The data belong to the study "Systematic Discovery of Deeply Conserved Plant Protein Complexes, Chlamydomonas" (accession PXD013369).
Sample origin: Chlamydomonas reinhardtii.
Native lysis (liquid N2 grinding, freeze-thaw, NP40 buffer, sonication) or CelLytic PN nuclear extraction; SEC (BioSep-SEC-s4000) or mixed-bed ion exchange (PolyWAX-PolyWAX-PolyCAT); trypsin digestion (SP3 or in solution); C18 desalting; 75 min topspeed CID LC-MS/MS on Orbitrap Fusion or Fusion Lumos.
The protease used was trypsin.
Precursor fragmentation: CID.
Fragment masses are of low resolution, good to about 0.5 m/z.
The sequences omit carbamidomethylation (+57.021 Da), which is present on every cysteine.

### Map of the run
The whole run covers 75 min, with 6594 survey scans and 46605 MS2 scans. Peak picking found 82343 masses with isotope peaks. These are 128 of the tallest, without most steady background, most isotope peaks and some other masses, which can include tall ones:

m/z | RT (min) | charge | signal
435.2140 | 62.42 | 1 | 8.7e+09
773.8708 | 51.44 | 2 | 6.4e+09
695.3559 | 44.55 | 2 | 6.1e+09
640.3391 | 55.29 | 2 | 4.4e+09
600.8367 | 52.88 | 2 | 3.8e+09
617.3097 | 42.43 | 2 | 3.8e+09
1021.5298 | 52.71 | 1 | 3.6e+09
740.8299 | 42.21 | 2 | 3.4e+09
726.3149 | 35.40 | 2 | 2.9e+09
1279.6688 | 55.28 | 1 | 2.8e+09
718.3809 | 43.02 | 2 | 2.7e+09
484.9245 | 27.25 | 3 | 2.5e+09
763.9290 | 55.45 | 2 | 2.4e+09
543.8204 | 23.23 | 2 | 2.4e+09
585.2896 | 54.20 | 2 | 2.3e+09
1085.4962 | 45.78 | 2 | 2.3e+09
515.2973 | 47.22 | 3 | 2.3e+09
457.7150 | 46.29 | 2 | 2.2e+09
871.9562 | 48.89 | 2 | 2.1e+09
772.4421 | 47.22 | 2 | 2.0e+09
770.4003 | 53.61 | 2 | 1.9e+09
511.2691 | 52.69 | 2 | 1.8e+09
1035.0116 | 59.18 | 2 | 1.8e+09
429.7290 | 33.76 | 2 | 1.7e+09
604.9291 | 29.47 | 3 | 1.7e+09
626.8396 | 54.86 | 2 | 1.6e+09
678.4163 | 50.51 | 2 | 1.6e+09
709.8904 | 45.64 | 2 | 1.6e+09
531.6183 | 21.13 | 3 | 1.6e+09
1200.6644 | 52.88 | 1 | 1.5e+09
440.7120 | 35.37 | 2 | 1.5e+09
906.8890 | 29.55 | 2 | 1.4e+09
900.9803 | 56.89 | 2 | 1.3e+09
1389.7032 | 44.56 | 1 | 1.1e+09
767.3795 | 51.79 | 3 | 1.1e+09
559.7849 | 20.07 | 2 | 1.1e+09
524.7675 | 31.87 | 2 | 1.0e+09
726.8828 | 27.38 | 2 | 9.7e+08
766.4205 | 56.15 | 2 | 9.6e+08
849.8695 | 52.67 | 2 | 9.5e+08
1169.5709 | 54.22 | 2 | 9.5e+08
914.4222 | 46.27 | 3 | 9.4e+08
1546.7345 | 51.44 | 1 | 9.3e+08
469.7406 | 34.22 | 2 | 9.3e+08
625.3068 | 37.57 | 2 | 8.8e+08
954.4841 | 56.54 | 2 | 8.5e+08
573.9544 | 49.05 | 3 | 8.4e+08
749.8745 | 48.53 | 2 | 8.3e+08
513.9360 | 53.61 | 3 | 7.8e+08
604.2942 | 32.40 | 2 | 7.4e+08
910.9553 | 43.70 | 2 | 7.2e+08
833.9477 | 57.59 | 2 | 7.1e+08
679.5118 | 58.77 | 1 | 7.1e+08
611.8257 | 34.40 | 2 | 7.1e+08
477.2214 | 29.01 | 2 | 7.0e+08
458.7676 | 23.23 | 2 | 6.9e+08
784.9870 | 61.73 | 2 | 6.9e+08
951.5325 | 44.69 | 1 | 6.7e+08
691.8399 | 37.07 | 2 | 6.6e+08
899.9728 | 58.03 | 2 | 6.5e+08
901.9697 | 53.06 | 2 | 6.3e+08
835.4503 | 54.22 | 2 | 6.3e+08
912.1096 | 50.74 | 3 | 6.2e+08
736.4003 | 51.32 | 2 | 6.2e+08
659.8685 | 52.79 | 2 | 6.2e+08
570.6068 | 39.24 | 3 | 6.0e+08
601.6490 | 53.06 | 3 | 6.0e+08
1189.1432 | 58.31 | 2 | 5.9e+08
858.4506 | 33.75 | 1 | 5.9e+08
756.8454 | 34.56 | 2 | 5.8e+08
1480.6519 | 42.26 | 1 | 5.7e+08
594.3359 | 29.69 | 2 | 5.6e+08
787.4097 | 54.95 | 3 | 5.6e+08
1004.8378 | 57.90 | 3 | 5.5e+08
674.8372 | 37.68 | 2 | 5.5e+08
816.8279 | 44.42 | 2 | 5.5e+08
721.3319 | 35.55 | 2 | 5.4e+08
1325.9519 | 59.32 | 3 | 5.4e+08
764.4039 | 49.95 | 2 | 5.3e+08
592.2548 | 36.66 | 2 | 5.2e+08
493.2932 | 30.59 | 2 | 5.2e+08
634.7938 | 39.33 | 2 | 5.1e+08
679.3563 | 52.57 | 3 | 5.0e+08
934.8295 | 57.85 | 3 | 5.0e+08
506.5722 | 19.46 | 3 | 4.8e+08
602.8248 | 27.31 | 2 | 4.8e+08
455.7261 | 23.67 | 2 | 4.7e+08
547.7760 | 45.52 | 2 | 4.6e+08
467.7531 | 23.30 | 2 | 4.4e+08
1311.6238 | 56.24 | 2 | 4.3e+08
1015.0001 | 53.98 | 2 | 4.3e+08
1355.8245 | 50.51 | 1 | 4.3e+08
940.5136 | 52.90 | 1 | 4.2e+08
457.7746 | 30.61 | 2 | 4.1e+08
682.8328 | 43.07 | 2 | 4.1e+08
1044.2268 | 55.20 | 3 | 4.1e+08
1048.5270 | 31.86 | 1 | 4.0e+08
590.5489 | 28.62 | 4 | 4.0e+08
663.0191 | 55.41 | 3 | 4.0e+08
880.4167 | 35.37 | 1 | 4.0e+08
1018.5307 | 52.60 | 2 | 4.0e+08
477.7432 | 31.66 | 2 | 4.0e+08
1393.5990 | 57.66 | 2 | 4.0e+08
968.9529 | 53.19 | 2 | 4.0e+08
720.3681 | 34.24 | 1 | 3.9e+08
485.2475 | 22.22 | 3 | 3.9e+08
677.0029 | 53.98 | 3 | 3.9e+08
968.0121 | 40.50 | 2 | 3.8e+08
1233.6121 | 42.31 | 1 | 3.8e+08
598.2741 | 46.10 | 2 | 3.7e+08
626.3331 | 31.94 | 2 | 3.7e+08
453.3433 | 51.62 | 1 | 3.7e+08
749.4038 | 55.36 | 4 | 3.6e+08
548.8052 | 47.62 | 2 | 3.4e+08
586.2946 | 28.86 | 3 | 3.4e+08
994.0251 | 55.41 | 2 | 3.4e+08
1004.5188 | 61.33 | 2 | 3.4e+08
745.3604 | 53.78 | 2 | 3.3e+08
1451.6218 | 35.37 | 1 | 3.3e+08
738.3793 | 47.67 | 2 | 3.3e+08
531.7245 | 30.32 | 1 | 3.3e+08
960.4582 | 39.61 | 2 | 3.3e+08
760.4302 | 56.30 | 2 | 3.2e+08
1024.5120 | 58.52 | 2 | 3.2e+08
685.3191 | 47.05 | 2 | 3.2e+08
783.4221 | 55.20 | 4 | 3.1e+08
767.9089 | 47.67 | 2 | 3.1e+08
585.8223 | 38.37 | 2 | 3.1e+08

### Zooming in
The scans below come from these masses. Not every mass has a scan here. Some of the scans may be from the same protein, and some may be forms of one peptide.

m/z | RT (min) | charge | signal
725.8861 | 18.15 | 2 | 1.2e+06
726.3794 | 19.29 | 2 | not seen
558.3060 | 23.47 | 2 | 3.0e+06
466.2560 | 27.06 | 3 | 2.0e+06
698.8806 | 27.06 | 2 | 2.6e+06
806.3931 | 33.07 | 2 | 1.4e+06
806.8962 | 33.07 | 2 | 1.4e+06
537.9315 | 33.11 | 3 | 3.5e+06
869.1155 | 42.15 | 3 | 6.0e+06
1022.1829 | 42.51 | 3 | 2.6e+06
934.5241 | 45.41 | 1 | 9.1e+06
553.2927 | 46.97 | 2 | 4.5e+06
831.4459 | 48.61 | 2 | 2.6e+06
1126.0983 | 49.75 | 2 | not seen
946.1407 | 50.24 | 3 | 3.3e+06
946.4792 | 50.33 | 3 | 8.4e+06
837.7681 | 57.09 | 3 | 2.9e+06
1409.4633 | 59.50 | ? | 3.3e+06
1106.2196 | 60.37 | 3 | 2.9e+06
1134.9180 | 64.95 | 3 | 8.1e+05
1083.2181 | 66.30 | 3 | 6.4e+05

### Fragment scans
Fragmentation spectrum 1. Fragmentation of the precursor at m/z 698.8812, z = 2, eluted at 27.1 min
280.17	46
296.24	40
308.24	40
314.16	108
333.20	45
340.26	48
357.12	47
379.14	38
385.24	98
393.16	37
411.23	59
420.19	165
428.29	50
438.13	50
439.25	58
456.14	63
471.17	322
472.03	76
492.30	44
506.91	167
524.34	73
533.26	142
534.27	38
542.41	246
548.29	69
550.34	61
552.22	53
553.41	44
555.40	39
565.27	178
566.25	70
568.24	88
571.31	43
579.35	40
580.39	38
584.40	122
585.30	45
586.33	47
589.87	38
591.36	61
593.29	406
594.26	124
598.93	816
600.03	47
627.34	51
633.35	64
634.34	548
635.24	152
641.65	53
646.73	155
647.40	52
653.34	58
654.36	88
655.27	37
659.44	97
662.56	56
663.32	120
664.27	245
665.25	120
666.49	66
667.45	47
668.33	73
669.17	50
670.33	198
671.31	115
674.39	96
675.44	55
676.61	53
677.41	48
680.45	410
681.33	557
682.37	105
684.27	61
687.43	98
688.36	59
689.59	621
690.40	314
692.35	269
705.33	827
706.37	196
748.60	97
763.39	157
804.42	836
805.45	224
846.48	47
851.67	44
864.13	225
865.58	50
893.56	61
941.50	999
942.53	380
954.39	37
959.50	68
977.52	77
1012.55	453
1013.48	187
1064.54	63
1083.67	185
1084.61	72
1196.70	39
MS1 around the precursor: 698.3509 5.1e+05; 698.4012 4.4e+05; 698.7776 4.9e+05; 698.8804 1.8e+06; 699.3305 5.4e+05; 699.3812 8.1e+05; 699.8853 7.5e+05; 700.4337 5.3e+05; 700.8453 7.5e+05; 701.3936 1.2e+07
Assigned peaks: [(333.20, "y3"), (420.19, "y4"), (533.26, "y5"), (634.34, "y6"), (705.33, "y7"), (804.42, "y8"), (941.50, "y9"), (471.17, "y9++"), (1012.55, "y10"), (506.91, "y10++"), (1083.67, "y11"), (542.41, "y11++"), (1196.70, "y12"), (598.93, "y12++"), (663.32, "y13++"), (314.16, "b3"), (385.24, "b4"), (456.14, "b5"), (593.29, "b6"), (692.35, "b7"), (763.39, "b8"), (977.52, "b10"), (1064.54, "b11"), (687.43, "y7-H2O"), (654.36, "y13-H2O++"), (296.24, "b3-H2O"), (438.13, "b5-H2O"), (674.39, "b7-H2O"), (846.48, "b9-H2O"), (959.50, "b10-H2O"), (357.12, "a4"), (428.29, "a5"), (565.27, "a6"), (689.59, "prec-H2O++"), (534.27, "y5 M+1"), (594.26, "b6 M+1"), (635.24, "y6 M+1"), (675.44, "b7-H2O M+1"), (706.37, "y7 M+1"), (805.45, "y8 M+1"), (942.53, "y9 M+1"), (1013.48, "y10 M+1"), (1084.61, "y11 M+1")]
Putative IDs:
1. AELAAHVATLSSAR: near certain, 99%

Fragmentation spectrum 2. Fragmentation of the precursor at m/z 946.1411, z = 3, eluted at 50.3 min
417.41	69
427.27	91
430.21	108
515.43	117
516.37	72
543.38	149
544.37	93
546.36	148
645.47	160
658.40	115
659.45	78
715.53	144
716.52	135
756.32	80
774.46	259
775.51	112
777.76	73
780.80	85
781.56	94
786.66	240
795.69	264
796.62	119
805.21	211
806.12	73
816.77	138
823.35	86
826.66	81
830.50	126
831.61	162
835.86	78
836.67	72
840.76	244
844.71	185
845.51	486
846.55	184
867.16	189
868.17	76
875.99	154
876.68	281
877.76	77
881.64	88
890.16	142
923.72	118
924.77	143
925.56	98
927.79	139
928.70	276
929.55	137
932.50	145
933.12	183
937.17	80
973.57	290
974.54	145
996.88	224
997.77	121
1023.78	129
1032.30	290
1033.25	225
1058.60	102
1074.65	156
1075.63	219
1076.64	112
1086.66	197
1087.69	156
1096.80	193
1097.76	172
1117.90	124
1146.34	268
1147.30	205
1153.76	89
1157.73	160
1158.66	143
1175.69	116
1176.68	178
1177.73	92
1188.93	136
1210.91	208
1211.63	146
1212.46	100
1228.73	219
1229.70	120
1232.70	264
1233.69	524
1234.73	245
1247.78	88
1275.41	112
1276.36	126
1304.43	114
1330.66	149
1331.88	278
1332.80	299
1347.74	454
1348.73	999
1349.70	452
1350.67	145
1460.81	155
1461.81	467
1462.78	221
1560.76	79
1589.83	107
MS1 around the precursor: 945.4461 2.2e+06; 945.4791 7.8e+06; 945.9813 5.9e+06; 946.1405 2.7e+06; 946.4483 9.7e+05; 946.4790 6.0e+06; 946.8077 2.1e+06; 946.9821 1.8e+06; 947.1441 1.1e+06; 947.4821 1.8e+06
Assigned peaks: [(417.41, "y3"), (546.36, "y4"), (645.47, "y5"), (774.46, "y6"), (845.51, "y7"), (973.57, "y8"), (1086.66, "y9"), (1157.73, "y10"), (1228.73, "y11"), (1247.78, "y25++"), (1304.43, "y26++"), (543.38, "b5"), (805.21, "b17++"), (840.76, "b18++"), (875.99, "b19++"), (932.50, "b20++"), (1032.30, "b22++"), (1096.80, "b23++"), (1146.34, "b24++"), (1210.91, "b25++"), (1275.41, "b26++"), (1331.88, "b27++"), (867.16, "b19-H2O++"), (775.51, "y6 M+1"), (846.55, "y7 M+1"), (974.54, "y8 M+1"), (1087.69, "y9 M+1"), (1158.66, "y10 M+1"), (1229.70, "y11 M+1")]
Putative IDs:
1. TQLEAATAAHGEGSGQVAALQAEVEELR: near certain, 99%

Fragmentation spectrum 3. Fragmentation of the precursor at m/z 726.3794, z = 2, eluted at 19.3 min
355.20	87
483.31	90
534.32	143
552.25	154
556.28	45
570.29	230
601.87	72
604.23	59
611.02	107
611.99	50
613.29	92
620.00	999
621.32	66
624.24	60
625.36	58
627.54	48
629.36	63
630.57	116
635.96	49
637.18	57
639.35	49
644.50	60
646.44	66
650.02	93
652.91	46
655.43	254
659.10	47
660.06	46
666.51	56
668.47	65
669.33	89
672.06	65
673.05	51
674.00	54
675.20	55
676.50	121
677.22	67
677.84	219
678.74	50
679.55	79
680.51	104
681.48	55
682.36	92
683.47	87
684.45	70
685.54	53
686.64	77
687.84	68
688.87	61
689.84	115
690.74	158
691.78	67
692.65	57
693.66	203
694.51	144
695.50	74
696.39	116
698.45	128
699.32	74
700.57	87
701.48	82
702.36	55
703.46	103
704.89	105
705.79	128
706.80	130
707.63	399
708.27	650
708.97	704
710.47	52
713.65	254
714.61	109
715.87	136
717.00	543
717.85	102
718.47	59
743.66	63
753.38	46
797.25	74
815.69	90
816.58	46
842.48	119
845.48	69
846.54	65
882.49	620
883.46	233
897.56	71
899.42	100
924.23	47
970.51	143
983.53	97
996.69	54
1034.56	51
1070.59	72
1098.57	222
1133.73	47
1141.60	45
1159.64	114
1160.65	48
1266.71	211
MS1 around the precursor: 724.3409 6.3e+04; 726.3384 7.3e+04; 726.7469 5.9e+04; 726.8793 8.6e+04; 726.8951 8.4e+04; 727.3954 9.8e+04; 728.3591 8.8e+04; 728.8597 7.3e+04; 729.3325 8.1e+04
Assigned peaks: [(882.49, "y9"), (983.53, "y10"), (1070.59, "y11"), (1141.60, "y12"), (620.00, "y13++"), (655.43, "y14++"), (570.29, "b7"), (1034.56, "b12"), (1133.73, "b13"), (552.25, "b7-H2O"), (717.00, "prec-H2O++"), (883.46, "y9 M+1")]
Putative IDs:
1. AAAPASTPPAAQVN[+0.9840]GK: very likely, 90%

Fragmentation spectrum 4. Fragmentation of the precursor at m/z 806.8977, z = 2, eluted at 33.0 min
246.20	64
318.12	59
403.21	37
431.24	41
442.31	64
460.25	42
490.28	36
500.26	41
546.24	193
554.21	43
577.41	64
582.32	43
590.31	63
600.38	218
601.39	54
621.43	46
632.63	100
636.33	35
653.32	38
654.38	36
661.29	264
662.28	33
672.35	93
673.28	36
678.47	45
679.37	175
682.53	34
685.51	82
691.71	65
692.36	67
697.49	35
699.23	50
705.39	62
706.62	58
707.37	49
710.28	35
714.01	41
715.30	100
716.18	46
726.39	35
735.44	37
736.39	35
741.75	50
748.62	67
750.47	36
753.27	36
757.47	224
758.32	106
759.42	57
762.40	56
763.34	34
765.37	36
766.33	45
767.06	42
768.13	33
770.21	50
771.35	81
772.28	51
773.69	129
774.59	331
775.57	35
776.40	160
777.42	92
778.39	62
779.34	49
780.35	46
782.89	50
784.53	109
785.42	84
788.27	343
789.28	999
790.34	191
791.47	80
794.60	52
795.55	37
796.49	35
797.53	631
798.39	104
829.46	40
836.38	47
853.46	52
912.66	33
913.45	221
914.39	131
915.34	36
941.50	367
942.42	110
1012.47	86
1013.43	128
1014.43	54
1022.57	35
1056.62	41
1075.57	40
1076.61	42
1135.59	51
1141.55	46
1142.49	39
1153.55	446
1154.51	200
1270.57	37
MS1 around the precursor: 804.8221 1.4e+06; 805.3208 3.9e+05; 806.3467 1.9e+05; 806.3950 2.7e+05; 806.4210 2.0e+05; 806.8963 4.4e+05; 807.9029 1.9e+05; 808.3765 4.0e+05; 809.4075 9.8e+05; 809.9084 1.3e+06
Assigned peaks: [(590.31, "y5"), (705.39, "y6"), (776.40, "y7"), (913.45, "y8"), (1012.47, "y9"), (1141.55, "y10"), (1270.57, "y11"), (685.51, "y12++"), (600.38, "b5"), (699.23, "b6"), (836.38, "b7"), (1022.57, "b9"), (582.32, "b5-H2O"), (797.53, "prec-H2O++"), (601.39, "b5 M+1"), (777.42, "y7 M+1"), (914.39, "y8 M+1"), (1142.49, "y10 M+1")]
Putative IDs:
1. ELVEEVHADNAVMR isolated at M+1: near certain, 99%

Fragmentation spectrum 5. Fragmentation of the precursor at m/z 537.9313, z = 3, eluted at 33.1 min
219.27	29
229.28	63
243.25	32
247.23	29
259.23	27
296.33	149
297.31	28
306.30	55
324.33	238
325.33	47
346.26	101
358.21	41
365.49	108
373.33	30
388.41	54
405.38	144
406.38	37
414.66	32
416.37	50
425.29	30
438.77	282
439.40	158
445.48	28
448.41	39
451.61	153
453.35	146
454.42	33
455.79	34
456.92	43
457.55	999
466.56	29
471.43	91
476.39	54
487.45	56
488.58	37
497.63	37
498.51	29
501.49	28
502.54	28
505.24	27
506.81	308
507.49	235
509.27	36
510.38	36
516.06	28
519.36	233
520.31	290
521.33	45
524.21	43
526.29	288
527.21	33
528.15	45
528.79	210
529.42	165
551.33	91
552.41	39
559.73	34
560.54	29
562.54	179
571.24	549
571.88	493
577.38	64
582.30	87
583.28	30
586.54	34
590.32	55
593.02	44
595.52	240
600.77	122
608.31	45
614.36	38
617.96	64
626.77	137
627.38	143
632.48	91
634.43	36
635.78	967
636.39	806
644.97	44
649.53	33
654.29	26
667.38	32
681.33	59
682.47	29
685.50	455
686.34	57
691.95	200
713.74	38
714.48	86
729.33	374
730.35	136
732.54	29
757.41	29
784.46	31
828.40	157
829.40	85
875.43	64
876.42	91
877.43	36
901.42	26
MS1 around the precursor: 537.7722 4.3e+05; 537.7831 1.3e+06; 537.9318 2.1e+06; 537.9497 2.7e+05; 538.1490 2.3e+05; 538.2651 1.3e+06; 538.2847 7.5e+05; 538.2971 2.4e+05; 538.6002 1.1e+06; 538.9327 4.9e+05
Assigned peaks: [(306.30, "y2"), (405.38, "y3"), (476.39, "y4"), (590.32, "y5"), (506.81, "y9++"), (571.24, "y10++"), (635.78, "y11++"), (685.50, "y12++"), (243.25, "b2"), (471.43, "b4"), (582.30, "b5-H2O"), (595.52, "b11-H2O++"), (457.55, "y8++ or y12+++"), (406.38, "y3 M+1"), (583.28, "b5-H2O M+1")]
Putative IDs:
1. ELVEEVHADNAVMR: near certain, 99%

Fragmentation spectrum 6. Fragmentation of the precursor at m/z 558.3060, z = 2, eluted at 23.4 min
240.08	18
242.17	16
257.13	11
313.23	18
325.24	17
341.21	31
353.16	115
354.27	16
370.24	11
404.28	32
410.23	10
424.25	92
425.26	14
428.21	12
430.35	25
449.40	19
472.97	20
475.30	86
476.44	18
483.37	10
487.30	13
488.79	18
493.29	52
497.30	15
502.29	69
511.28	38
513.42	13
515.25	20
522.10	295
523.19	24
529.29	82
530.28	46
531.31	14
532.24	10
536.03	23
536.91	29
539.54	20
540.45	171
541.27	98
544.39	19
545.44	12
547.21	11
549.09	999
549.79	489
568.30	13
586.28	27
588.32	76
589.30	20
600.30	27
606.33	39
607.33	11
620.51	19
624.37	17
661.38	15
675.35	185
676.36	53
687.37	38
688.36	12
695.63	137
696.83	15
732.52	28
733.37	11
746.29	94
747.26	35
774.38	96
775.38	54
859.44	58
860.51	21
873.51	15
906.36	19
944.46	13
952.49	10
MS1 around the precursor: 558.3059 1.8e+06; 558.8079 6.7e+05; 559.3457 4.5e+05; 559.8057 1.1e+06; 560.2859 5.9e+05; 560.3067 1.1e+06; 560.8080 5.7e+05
Assigned peaks: [(404.28, "y3"), (475.30, "y4"), (588.32, "y5"), (675.35, "y6"), (746.29, "y7"), (859.44, "y8"), (430.35, "y8++"), (353.16, "b3-NH3"), (424.25, "b4-NH3"), (511.28, "b5-NH3"), (549.09, "prec-H2O++"), (354.27, "b3-NH3 M+1"), (425.26, "b4-NH3 M+1"), (476.44, "y4 M+1"), (589.30, "y5 M+1"), (676.36, "y6 M+1"), (747.26, "y7 M+1"), (860.51, "y8 M+1")]
Putative IDs:
1. QQLASLAQEK: near certain, 99%

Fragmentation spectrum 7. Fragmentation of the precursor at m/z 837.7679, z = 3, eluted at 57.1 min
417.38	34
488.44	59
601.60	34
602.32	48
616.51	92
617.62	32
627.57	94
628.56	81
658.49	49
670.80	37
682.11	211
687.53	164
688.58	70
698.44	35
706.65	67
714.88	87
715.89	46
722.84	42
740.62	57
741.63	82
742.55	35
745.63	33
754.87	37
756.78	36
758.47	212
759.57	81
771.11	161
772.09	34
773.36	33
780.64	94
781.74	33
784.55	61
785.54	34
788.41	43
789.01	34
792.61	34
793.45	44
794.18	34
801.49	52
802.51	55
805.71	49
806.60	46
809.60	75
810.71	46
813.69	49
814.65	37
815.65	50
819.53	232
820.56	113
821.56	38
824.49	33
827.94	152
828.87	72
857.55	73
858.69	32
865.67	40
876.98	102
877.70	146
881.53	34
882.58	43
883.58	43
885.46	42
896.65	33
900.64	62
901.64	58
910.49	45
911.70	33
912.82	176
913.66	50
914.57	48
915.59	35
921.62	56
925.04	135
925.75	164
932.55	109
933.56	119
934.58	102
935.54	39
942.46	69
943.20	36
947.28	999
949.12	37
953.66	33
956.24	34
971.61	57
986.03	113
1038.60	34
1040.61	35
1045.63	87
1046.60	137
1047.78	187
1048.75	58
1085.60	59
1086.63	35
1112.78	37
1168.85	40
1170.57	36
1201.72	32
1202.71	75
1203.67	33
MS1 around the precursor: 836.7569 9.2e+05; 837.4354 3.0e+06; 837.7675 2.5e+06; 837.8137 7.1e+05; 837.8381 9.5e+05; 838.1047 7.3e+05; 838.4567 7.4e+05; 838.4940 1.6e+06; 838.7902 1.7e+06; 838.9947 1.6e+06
Assigned peaks: [(417.38, "y3"), (488.44, "y4"), (616.51, "y5"), (687.53, "y6"), (758.47, "y7"), (857.55, "y8"), (627.57, "b7"), (698.44, "b8"), (971.61, "b11"), (876.98, "b19++"), (912.82, "b20++"), (1047.78, "b23++"), (617.62, "y5 M+1"), (688.58, "y6 M+1"), (759.57, "y7 M+1"), (858.69, "y8 M+1")]
Putative IDs:
1. LQADAAGAESGAAQVAELVAAQAELR isolated at M+1: very likely, 90%

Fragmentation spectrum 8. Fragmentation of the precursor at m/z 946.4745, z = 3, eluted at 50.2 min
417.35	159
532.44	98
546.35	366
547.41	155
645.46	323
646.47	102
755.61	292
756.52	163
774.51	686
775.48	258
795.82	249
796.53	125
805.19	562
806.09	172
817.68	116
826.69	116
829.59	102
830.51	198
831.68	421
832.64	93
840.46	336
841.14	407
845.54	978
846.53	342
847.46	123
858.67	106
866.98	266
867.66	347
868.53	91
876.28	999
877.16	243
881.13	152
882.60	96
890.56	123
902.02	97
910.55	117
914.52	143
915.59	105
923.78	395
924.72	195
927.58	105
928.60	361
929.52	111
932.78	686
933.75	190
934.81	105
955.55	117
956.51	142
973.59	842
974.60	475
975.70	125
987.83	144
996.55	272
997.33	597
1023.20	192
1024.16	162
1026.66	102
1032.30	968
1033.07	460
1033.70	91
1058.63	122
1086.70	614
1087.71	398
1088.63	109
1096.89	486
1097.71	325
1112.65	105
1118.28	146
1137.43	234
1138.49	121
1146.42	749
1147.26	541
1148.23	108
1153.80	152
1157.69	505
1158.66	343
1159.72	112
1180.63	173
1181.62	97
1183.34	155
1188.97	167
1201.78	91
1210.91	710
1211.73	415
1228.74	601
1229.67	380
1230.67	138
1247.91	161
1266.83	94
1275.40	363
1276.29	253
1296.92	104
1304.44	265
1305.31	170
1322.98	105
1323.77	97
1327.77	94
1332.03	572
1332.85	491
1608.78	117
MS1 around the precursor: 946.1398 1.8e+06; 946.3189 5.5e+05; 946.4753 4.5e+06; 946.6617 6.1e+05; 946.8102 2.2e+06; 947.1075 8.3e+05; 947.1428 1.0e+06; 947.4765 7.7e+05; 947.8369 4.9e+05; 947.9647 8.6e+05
Assigned peaks: [(417.35, "y3"), (546.35, "y4"), (645.46, "y5"), (774.51, "y6"), (845.54, "y7"), (973.59, "y8"), (1086.70, "y9"), (1157.69, "y10"), (1228.74, "y11"), (1327.77, "y12"), (1183.34, "y24++"), (1247.91, "y25++"), (1304.44, "y26++"), (1180.63, "b12"), (755.61, "b16++"), (1608.78, "b17"), (805.19, "b17++"), (840.46, "b18++"), (876.28, "b19++"), (932.78, "b20++"), (996.55, "b21++"), (1032.30, "b22++"), (1096.89, "b23++"), (1146.42, "b24++"), (1210.91, "b25++"), (1275.40, "b26++"), (1332.03, "b27++"), (955.55, "y8-H2O"), (956.51, "y8-NH3"), (866.98, "b19-H2O++"), (1023.20, "b22-H2O++"), (1201.78, "b25-H2O++"), (547.41, "y4 M+1"), (646.47, "y5 M+1"), (775.48, "y6 M+1"), (846.53, "y7 M+1"), (974.60, "y8 M+1"), (1087.71, "y9 M+1"), (1158.66, "y10 M+1"), (1181.62, "b12 M+1"), (1229.67, "y11 M+1")]
Putative IDs:
1. TQLEAATAAHGEGSGQVAALQAEVEELR isolated at M+1: likely, 75%
2. TQLEAATAAHGEGSGQ[+0.9840]VAALQAEVEELR: long shot, 20%

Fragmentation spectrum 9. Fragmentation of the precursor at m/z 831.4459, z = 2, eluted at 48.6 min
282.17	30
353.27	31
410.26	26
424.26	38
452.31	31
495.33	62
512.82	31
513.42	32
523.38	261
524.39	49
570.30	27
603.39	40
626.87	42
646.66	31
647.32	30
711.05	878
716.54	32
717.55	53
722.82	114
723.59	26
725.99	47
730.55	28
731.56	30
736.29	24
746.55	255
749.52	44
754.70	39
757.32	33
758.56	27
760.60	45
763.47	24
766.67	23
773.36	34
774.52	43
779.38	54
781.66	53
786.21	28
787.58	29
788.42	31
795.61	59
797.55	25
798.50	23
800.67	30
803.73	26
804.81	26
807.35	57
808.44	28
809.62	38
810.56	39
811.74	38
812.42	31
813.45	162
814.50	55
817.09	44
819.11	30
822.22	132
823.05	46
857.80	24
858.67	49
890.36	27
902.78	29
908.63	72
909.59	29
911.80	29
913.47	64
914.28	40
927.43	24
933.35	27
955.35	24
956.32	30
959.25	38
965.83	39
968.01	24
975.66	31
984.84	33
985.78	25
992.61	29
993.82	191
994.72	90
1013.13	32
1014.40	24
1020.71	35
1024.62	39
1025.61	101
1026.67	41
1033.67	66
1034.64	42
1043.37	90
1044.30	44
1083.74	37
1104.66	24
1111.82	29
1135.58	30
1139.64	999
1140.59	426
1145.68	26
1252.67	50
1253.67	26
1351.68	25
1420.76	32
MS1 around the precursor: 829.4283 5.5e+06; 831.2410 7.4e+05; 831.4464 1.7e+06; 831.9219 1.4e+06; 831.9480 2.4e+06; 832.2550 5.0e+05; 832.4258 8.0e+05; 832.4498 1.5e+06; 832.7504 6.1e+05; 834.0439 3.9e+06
Assigned peaks: [(603.39, "y5"), (913.47, "y9"), (1139.64, "y11"), (1252.67, "y12"), (1420.76, "y14"), (711.05, "y14++"), (746.55, "y15++"), (410.26, "b5"), (523.38, "b6"), (749.52, "b8"), (1024.62, "y10-H2O"), (1025.61, "y10-NH3"), (495.33, "a6"), (822.22, "prec-H2O++"), (524.39, "b6 M+1"), (914.28, "y9 M+1"), (1026.67, "y10-NH3 M+1"), (1140.59, "y11 M+1"), (1253.67, "y12 M+1")]
Putative IDs:
1. AVAPALPEPAAAIEDAR: likely, 80%

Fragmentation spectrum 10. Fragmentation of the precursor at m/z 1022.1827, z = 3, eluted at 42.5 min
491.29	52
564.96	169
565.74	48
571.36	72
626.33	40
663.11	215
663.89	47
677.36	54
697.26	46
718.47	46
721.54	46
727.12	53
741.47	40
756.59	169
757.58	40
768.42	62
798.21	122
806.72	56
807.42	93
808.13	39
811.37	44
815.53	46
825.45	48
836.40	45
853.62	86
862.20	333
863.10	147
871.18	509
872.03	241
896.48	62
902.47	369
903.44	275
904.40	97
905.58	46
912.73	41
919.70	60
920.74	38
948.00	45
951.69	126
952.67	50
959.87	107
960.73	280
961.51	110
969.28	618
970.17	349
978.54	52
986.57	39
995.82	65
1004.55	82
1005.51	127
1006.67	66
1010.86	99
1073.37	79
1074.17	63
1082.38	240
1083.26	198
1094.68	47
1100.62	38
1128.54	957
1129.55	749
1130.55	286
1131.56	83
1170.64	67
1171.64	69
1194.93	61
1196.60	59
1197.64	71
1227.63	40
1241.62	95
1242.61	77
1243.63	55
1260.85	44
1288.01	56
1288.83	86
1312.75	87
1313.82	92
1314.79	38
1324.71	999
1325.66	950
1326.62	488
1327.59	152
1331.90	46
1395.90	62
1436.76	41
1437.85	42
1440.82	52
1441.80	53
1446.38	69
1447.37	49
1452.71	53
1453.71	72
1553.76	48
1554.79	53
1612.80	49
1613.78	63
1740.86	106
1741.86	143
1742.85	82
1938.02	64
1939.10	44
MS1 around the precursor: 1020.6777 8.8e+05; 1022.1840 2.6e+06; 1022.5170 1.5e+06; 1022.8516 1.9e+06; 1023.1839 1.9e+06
Assigned peaks: [(491.29, "y4"), (677.36, "y5"), (902.47, "y7"), (1128.54, "y9"), (564.96, "y9++"), (1227.63, "y10"), (1324.71, "y11"), (663.11, "y11++"), (1452.71, "y12"), (1553.76, "y13"), (912.73, "y16++"), (948.00, "y17++"), (1260.85, "y23++"), (986.57, "b9"), (1170.64, "b11"), (1241.62, "b12"), (1312.75, "b13"), (1440.82, "b14"), (756.59, "b15++"), (1612.80, "b16"), (1740.86, "b17"), (871.18, "b17++"), (919.70, "b18++"), (969.28, "b19++"), (1082.38, "b21++"), (798.21, "b16-H2O++"), (862.20, "b17-H2O++"), (959.87, "y26+++ or b19-H2O++"), (1129.55, "y9 M+1"), (1242.61, "b12 M+1"), (1325.66, "y11 M+1"), (1441.80, "b14 M+1"), (1554.79, "y13 M+1")]
Putative IDs:
1. STVEKPSEQLAAAQATQPVPEPQWSQTR: near certain, 99%

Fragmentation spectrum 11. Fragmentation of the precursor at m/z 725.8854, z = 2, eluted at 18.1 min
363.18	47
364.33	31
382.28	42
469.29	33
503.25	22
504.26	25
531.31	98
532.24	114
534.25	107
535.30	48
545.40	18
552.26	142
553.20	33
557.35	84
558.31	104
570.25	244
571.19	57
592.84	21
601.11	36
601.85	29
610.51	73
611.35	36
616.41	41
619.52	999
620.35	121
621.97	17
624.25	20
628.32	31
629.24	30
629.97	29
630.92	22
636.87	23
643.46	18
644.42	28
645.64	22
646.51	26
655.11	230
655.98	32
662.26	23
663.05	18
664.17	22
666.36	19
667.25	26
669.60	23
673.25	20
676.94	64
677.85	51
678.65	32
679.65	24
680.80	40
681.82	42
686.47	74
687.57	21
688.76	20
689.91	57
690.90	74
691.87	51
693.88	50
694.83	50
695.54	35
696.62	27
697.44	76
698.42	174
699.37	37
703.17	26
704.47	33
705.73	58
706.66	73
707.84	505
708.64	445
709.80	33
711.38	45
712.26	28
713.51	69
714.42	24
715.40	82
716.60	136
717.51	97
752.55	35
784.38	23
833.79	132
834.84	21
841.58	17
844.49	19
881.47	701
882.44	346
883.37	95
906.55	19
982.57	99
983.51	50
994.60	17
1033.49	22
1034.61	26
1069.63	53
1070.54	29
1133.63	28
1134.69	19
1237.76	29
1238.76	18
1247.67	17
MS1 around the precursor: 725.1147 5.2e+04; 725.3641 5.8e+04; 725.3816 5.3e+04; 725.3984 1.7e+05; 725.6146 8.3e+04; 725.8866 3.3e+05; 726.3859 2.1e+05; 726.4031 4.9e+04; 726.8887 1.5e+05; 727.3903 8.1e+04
Relative to scan 3, this peptide measures about 0.99 Da lighter. The peaks in common include scan 3's b7, b12, b13, y13++ and y14++.
Assigned peaks: [(616.41, "y6"), (784.38, "y8"), (881.47, "y9"), (982.57, "y10"), (1069.63, "y11"), (1237.76, "y13"), (619.52, "y13++"), (655.11, "y14++"), (382.28, "b5"), (469.29, "b6"), (570.25, "b7"), (667.25, "b8"), (906.55, "b11"), (1034.61, "b12"), (1133.63, "b13"), (1247.67, "b14"), (552.26, "b7-H2O"), (553.20, "b7-H2O M+1"), (571.19, "b7 M+1"), (882.44, "y9 M+1"), (983.51, "y10 M+1"), (1070.54, "y11 M+1"), (1134.69, "b13 M+1"), (1238.76, "y13 M+1")]
Putative IDs:
1. AAAPASTPPAAQVNGK: near certain, 99%

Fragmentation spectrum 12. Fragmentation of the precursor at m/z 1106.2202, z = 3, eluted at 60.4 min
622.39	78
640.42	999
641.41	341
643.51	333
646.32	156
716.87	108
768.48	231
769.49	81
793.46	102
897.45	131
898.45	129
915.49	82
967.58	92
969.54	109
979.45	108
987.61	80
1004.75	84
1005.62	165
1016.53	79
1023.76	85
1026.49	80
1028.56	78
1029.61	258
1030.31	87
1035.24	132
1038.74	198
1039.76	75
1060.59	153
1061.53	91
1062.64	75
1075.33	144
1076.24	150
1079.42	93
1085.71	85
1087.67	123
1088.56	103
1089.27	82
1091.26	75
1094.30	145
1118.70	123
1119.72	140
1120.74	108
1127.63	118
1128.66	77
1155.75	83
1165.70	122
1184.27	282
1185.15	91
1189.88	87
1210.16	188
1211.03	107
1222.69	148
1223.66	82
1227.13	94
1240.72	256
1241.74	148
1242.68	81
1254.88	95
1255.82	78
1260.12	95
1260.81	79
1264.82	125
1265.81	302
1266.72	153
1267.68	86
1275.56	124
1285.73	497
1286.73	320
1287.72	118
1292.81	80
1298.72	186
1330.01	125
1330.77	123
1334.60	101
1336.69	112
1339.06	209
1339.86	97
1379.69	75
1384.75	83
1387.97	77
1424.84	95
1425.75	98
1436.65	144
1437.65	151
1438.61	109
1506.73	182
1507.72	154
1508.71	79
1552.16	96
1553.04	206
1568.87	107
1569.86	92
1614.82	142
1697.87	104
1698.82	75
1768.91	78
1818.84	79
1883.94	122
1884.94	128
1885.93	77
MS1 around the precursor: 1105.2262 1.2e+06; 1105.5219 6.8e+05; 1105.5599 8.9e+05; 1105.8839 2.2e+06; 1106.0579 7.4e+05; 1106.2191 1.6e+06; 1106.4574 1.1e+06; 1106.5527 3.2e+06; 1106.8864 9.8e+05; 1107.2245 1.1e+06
Assigned peaks: [(640.42, "y6"), (768.48, "y7"), (897.45, "y8"), (1060.59, "y9"), (1285.73, "y11"), (643.51, "y11++"), (716.87, "y12++"), (1038.74, "y19++"), (1424.84, "y27++"), (969.54, "b10"), (1026.49, "b11"), (1127.63, "b12"), (1240.72, "b13"), (1384.75, "b15"), (1568.87, "b17"), (1697.87, "b18"), (1768.91, "b19"), (1883.94, "b20"), (622.39, "y6-H2O"), (1222.69, "b13-H2O"), (1119.72, "b23-H2O++"), (1265.81, "b25-H2O++"), (641.41, "y6 M+1"), (769.49, "y7 M+1"), (1061.53, "y9 M+1"), (1223.66, "b13-H2O M+1"), (1241.74, "b13 M+1"), (1286.73, "y11 M+1"), (1569.86, "b17 M+1"), (1698.82, "b18 M+1"), (1884.94, "b20 M+1")]
Putative IDs:
1. IVPASPAMMAGTLGSALEADFPQYEQPPLGTR isolated at M+1: near certain, 99%

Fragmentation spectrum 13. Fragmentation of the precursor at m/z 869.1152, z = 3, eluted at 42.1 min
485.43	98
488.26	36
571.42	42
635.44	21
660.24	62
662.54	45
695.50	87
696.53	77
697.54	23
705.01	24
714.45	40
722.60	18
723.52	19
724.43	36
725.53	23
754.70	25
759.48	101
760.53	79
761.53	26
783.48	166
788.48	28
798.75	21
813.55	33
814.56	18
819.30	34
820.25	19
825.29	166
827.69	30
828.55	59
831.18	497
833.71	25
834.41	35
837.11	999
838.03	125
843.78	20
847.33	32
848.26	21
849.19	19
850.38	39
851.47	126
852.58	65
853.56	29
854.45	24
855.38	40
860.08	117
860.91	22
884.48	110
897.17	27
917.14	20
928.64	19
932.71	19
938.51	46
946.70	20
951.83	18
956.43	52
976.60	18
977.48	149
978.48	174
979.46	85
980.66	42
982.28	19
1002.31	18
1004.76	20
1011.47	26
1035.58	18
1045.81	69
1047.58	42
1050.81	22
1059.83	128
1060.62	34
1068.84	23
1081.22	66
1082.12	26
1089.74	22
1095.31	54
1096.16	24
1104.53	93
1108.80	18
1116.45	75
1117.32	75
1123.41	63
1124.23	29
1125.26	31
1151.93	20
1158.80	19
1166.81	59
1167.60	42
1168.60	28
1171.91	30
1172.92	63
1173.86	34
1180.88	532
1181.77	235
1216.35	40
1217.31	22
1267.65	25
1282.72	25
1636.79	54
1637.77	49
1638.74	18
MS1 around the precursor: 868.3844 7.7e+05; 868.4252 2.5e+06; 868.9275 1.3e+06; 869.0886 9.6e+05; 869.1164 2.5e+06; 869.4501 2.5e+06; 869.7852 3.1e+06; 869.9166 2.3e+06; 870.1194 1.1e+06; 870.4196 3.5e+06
Assigned peaks: [(488.26, "y4"), (714.45, "y6"), (813.55, "y7"), (485.43, "y8++"), (662.54, "y12++"), (1089.74, "y19++"), (1125.26, "y20++"), (831.18, "y22+++"), (1282.72, "b11"), (1636.79, "b15"), (897.17, "b16++"), (946.70, "b17++"), (1059.83, "b19++"), (1180.88, "b21++"), (1216.35, "b22++"), (814.56, "y7 M+1"), (1637.77, "b15 M+1")]
Putative IDs:
1. DQLAAEQEQLRPAADRVPELEAR: very likely, 95%

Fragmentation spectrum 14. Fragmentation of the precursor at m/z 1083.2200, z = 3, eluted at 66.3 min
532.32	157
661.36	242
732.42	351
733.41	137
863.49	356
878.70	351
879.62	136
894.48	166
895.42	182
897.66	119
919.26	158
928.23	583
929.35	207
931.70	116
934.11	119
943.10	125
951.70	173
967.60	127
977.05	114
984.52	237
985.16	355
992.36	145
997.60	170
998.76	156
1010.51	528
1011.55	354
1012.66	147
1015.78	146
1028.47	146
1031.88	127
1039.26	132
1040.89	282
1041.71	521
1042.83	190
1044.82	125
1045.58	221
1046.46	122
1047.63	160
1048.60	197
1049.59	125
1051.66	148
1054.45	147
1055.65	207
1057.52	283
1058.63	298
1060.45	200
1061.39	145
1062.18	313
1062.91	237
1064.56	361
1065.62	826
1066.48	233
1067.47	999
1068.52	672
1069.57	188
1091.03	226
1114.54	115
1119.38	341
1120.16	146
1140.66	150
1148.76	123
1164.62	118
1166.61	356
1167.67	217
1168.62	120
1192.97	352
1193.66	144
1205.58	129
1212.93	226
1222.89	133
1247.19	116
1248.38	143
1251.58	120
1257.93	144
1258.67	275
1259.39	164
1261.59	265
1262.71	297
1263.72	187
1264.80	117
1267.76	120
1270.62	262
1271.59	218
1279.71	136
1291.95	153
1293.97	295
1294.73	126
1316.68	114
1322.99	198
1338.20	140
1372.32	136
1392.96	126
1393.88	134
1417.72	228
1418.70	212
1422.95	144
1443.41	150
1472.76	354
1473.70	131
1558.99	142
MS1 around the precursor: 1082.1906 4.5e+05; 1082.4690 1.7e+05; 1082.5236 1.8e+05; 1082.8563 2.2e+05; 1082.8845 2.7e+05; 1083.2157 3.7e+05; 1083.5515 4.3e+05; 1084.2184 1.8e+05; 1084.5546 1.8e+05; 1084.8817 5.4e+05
Assigned peaks: [(532.32, "y4"), (661.36, "y5"), (732.42, "y6"), (863.49, "y7"), (1010.51, "y8"), (1067.47, "y9"), (1166.61, "y10"), (1279.71, "y11"), (1114.54, "b12"), (1270.62, "b14"), (1417.72, "b15"), (878.70, "b19++"), (928.23, "b20++"), (984.52, "b21++"), (1119.38, "b24++"), (1192.97, "b25++"), (1293.97, "b27++"), (1422.95, "b29++"), (1262.71, "y11-NH3"), (733.41, "y6 M+1"), (1011.55, "y8 M+1"), (1068.52, "y9 M+1"), (1167.67, "y10 M+1"), (1263.72, "y11-NH3 M+1"), (1271.59, "b14 M+1"), (1418.70, "b15 M+1")]
Putative IDs:
1. LDSEGGGLAEGQGVFGPLAVLLVGFMAEEVER isolated at M+1: very likely, 85%
2. LDSEGGGLAEGQ[+0.9840]GVFGPLAVLLVGFMAEEVER: long shot, 5%

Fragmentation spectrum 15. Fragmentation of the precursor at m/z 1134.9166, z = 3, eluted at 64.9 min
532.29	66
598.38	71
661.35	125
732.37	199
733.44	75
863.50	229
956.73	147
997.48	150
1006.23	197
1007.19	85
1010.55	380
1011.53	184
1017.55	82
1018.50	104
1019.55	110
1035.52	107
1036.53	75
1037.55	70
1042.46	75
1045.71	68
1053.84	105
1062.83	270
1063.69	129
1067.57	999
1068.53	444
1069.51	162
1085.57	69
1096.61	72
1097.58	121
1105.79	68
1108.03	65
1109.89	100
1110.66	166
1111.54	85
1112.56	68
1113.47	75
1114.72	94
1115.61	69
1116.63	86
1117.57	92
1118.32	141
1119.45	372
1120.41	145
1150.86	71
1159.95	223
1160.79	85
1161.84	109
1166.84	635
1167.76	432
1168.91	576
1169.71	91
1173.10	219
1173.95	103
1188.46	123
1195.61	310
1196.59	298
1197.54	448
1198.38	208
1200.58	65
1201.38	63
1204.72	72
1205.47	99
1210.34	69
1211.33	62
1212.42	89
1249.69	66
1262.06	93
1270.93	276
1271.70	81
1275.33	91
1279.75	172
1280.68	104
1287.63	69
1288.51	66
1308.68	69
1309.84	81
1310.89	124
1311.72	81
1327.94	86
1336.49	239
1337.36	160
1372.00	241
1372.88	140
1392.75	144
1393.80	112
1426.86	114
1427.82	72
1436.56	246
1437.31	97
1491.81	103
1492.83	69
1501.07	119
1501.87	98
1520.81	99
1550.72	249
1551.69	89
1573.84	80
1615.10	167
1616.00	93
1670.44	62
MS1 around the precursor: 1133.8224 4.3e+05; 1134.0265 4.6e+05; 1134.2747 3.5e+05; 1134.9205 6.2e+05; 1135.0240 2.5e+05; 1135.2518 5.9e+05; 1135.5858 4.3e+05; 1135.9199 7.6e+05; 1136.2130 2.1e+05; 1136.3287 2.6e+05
Assigned peaks: [(532.29, "y4"), (661.35, "y5"), (732.37, "y6"), (863.50, "y7"), (1010.55, "y8"), (1067.57, "y9"), (1166.84, "y10"), (1279.75, "y11"), (1392.75, "y12"), (1085.57, "b11"), (1426.86, "b15"), (1573.84, "b16"), (956.73, "b20++"), (1006.23, "b21++"), (1062.83, "b22++"), (1119.45, "b23++"), (1168.91, "b24++"), (1197.54, "b25++"), (1270.93, "b26++"), (1336.49, "b27++"), (1372.00, "b28++"), (1436.56, "b29++"), (1550.72, "b31++"), (1150.86, "y22-H2O++"), (1053.84, "b22-H2O++"), (1159.95, "y22++ or b24-H2O++"), (1491.81, "y13 or b30-H2O++"), (1501.07, "b30++ or y30-H2O++"), (1615.10, "b32++ or y32-H2O++"), (733.44, "y6 M+1"), (1011.53, "y8 M+1"), (1068.53, "y9 M+1"), (1167.76, "y10 M+1"), (1280.68, "y11 M+1"), (1393.80, "y12 M+1"), (1427.82, "b15 M+1")]
Putative IDs:
1. RLDSEGGGLAEGQGVFGPLAVLLVGFMAEEVER: near certain, 99%

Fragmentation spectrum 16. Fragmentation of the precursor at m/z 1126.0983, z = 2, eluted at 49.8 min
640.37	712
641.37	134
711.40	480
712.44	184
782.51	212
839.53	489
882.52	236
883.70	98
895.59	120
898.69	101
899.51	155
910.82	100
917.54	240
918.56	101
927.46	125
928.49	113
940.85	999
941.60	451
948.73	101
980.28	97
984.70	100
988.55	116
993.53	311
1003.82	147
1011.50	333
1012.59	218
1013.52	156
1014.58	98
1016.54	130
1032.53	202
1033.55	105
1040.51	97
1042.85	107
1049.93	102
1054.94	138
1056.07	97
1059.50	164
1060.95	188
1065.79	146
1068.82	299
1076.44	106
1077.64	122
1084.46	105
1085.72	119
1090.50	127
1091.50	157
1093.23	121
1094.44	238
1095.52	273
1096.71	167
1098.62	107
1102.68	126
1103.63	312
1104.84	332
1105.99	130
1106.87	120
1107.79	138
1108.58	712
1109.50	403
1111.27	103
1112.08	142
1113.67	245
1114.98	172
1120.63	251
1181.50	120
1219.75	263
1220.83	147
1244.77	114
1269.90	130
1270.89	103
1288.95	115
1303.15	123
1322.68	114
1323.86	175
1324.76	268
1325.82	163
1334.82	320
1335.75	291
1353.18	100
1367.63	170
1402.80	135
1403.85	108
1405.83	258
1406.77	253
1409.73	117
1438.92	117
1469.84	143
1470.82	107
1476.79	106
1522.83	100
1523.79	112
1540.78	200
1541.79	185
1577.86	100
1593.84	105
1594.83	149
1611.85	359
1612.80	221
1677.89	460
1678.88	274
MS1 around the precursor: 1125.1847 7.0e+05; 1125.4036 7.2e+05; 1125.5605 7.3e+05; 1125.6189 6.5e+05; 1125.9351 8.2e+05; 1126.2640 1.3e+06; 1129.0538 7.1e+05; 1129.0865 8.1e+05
Assigned peaks: [(640.37, "y6"), (711.40, "y7"), (782.51, "y8"), (895.59, "y9"), (1120.63, "y11"), (1219.75, "y12"), (1334.82, "y13"), (1405.83, "y14"), (1476.79, "y15"), (1577.86, "y16"), (917.54, "b10"), (1032.53, "b11"), (1469.84, "b15"), (1540.78, "b16"), (1611.85, "b17"), (1102.68, "y11-H2O"), (899.51, "b10-H2O"), (1522.83, "b16-H2O"), (1523.79, "b16-NH3"), (1593.84, "b17-H2O"), (1594.83, "b17-NH3"), (1103.63, "y11-NH3 or a12"), (641.37, "y6 M+1"), (712.44, "y7 M+1"), (918.56, "b10 M+1"), (1033.55, "b11 M+1"), (1220.83, "y12 M+1"), (1335.75, "y13 M+1"), (1406.77, "y14 M+1"), (1470.82, "b15 M+1"), (1541.79, "b16 M+1"), (1612.80, "b17 M+1")]
Putative IDs:
1. VDVTATSTAADVPQLAAPASPLR: near certain, 99%

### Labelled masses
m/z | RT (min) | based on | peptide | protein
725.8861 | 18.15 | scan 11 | AAAPASTPPAAQVNGK | Methyl-accepting transducer domain-containing protein (A0A2K3D5H8)
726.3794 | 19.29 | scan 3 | AAAPASTPPAAQVN[+0.9840]GK | Methyl-accepting transducer domain-containing protein (A0A2K3D5H8)
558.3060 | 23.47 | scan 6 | QQLASLAQEK | Methyl-accepting transducer domain-containing protein (A0A2K3D5H8)
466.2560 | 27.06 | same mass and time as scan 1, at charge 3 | AELAAHVATLSSAR | Methyl-accepting transducer domain-containing protein (A0A2K3D5H8)
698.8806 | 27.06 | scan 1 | AELAAHVATLSSAR | Methyl-accepting transducer domain-containing protein (A0A2K3D5H8)
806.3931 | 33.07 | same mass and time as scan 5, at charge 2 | ELVEEVHADNAVMR | Uncharacterized protein (A8I1J7)
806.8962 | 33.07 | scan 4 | ELVEEVHADNAVMR isolated at M+1 | Uncharacterized protein (A8I1J7)
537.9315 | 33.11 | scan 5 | ELVEEVHADNAVMR | Uncharacterized protein (A8I1J7)
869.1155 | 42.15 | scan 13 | DQLAAEQEQLRPAADRVPELEAR | Methyl-accepting transducer domain-containing protein (A0A2K3D5H8)
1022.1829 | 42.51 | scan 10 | STVEKPSEQLAAAQATQPVPEPQWSQTR | Methyl-accepting transducer domain-containing protein (A0A2K3D5H8)
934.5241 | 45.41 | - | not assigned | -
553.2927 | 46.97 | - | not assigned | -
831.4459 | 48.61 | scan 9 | AVAPALPEPAAAIEDAR (uncertain) | Methyl-accepting transducer domain-containing protein (A0A2K3D5H8), if the peptide is right
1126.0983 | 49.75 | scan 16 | VDVTATSTAADVPQLAAPASPLR | Methyl-accepting transducer domain-containing protein (A0A2K3D5H8)
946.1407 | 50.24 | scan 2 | TQLEAATAAHGEGSGQVAALQAEVEELR | Methyl-accepting transducer domain-containing protein (A0A2K3D5H8)
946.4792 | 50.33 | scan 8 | TQLEAATAAHGEGSGQVAALQAEVEELR isolated at M+1 (uncertain) | Methyl-accepting transducer domain-containing protein (A0A2K3D5H8)
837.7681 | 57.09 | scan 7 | LQADAAGAESGAAQVAELVAAQAELR isolated at M+1 | Methyl-accepting transducer domain-containing protein (A0A2K3D5H8)
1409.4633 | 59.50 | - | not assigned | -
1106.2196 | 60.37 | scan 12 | IVPASPAMMAGTLGSALEADFPQYEQPPLGTR isolated at M+1 | Uncharacterized protein (A8I1J7)
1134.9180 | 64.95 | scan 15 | RLDSEGGGLAEGQGVFGPLAVLLVGFMAEEVER | Uncharacterized protein (A8I1J7)
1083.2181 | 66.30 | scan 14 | LDSEGGGLAEGQGVFGPLAVLLVGFMAEEVER isolated at M+1 | Uncharacterized protein (A8I1J7)

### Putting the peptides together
- Scans 1, 2, 3, 6, 7, 8, 10, 11, 13 and 16: 8 peptides of Methyl-accepting transducer domain-containing protein (CHLRE_12g560450v5, A0A2K3D5H8). These scans cover residues 39-77, 134-161, 201-214, 226-253, 353-362, 369-394 and 405-427 of its 2396 residues. Scan 9 may belong here too.
- Scans 4, 5, 12, 14 and 15: 4 peptides of Uncharacterized protein (CHLRE_10g464650v5, A8I1J7). These scans cover residues 98-130, 145-176 and 220-233 of its 251 residues.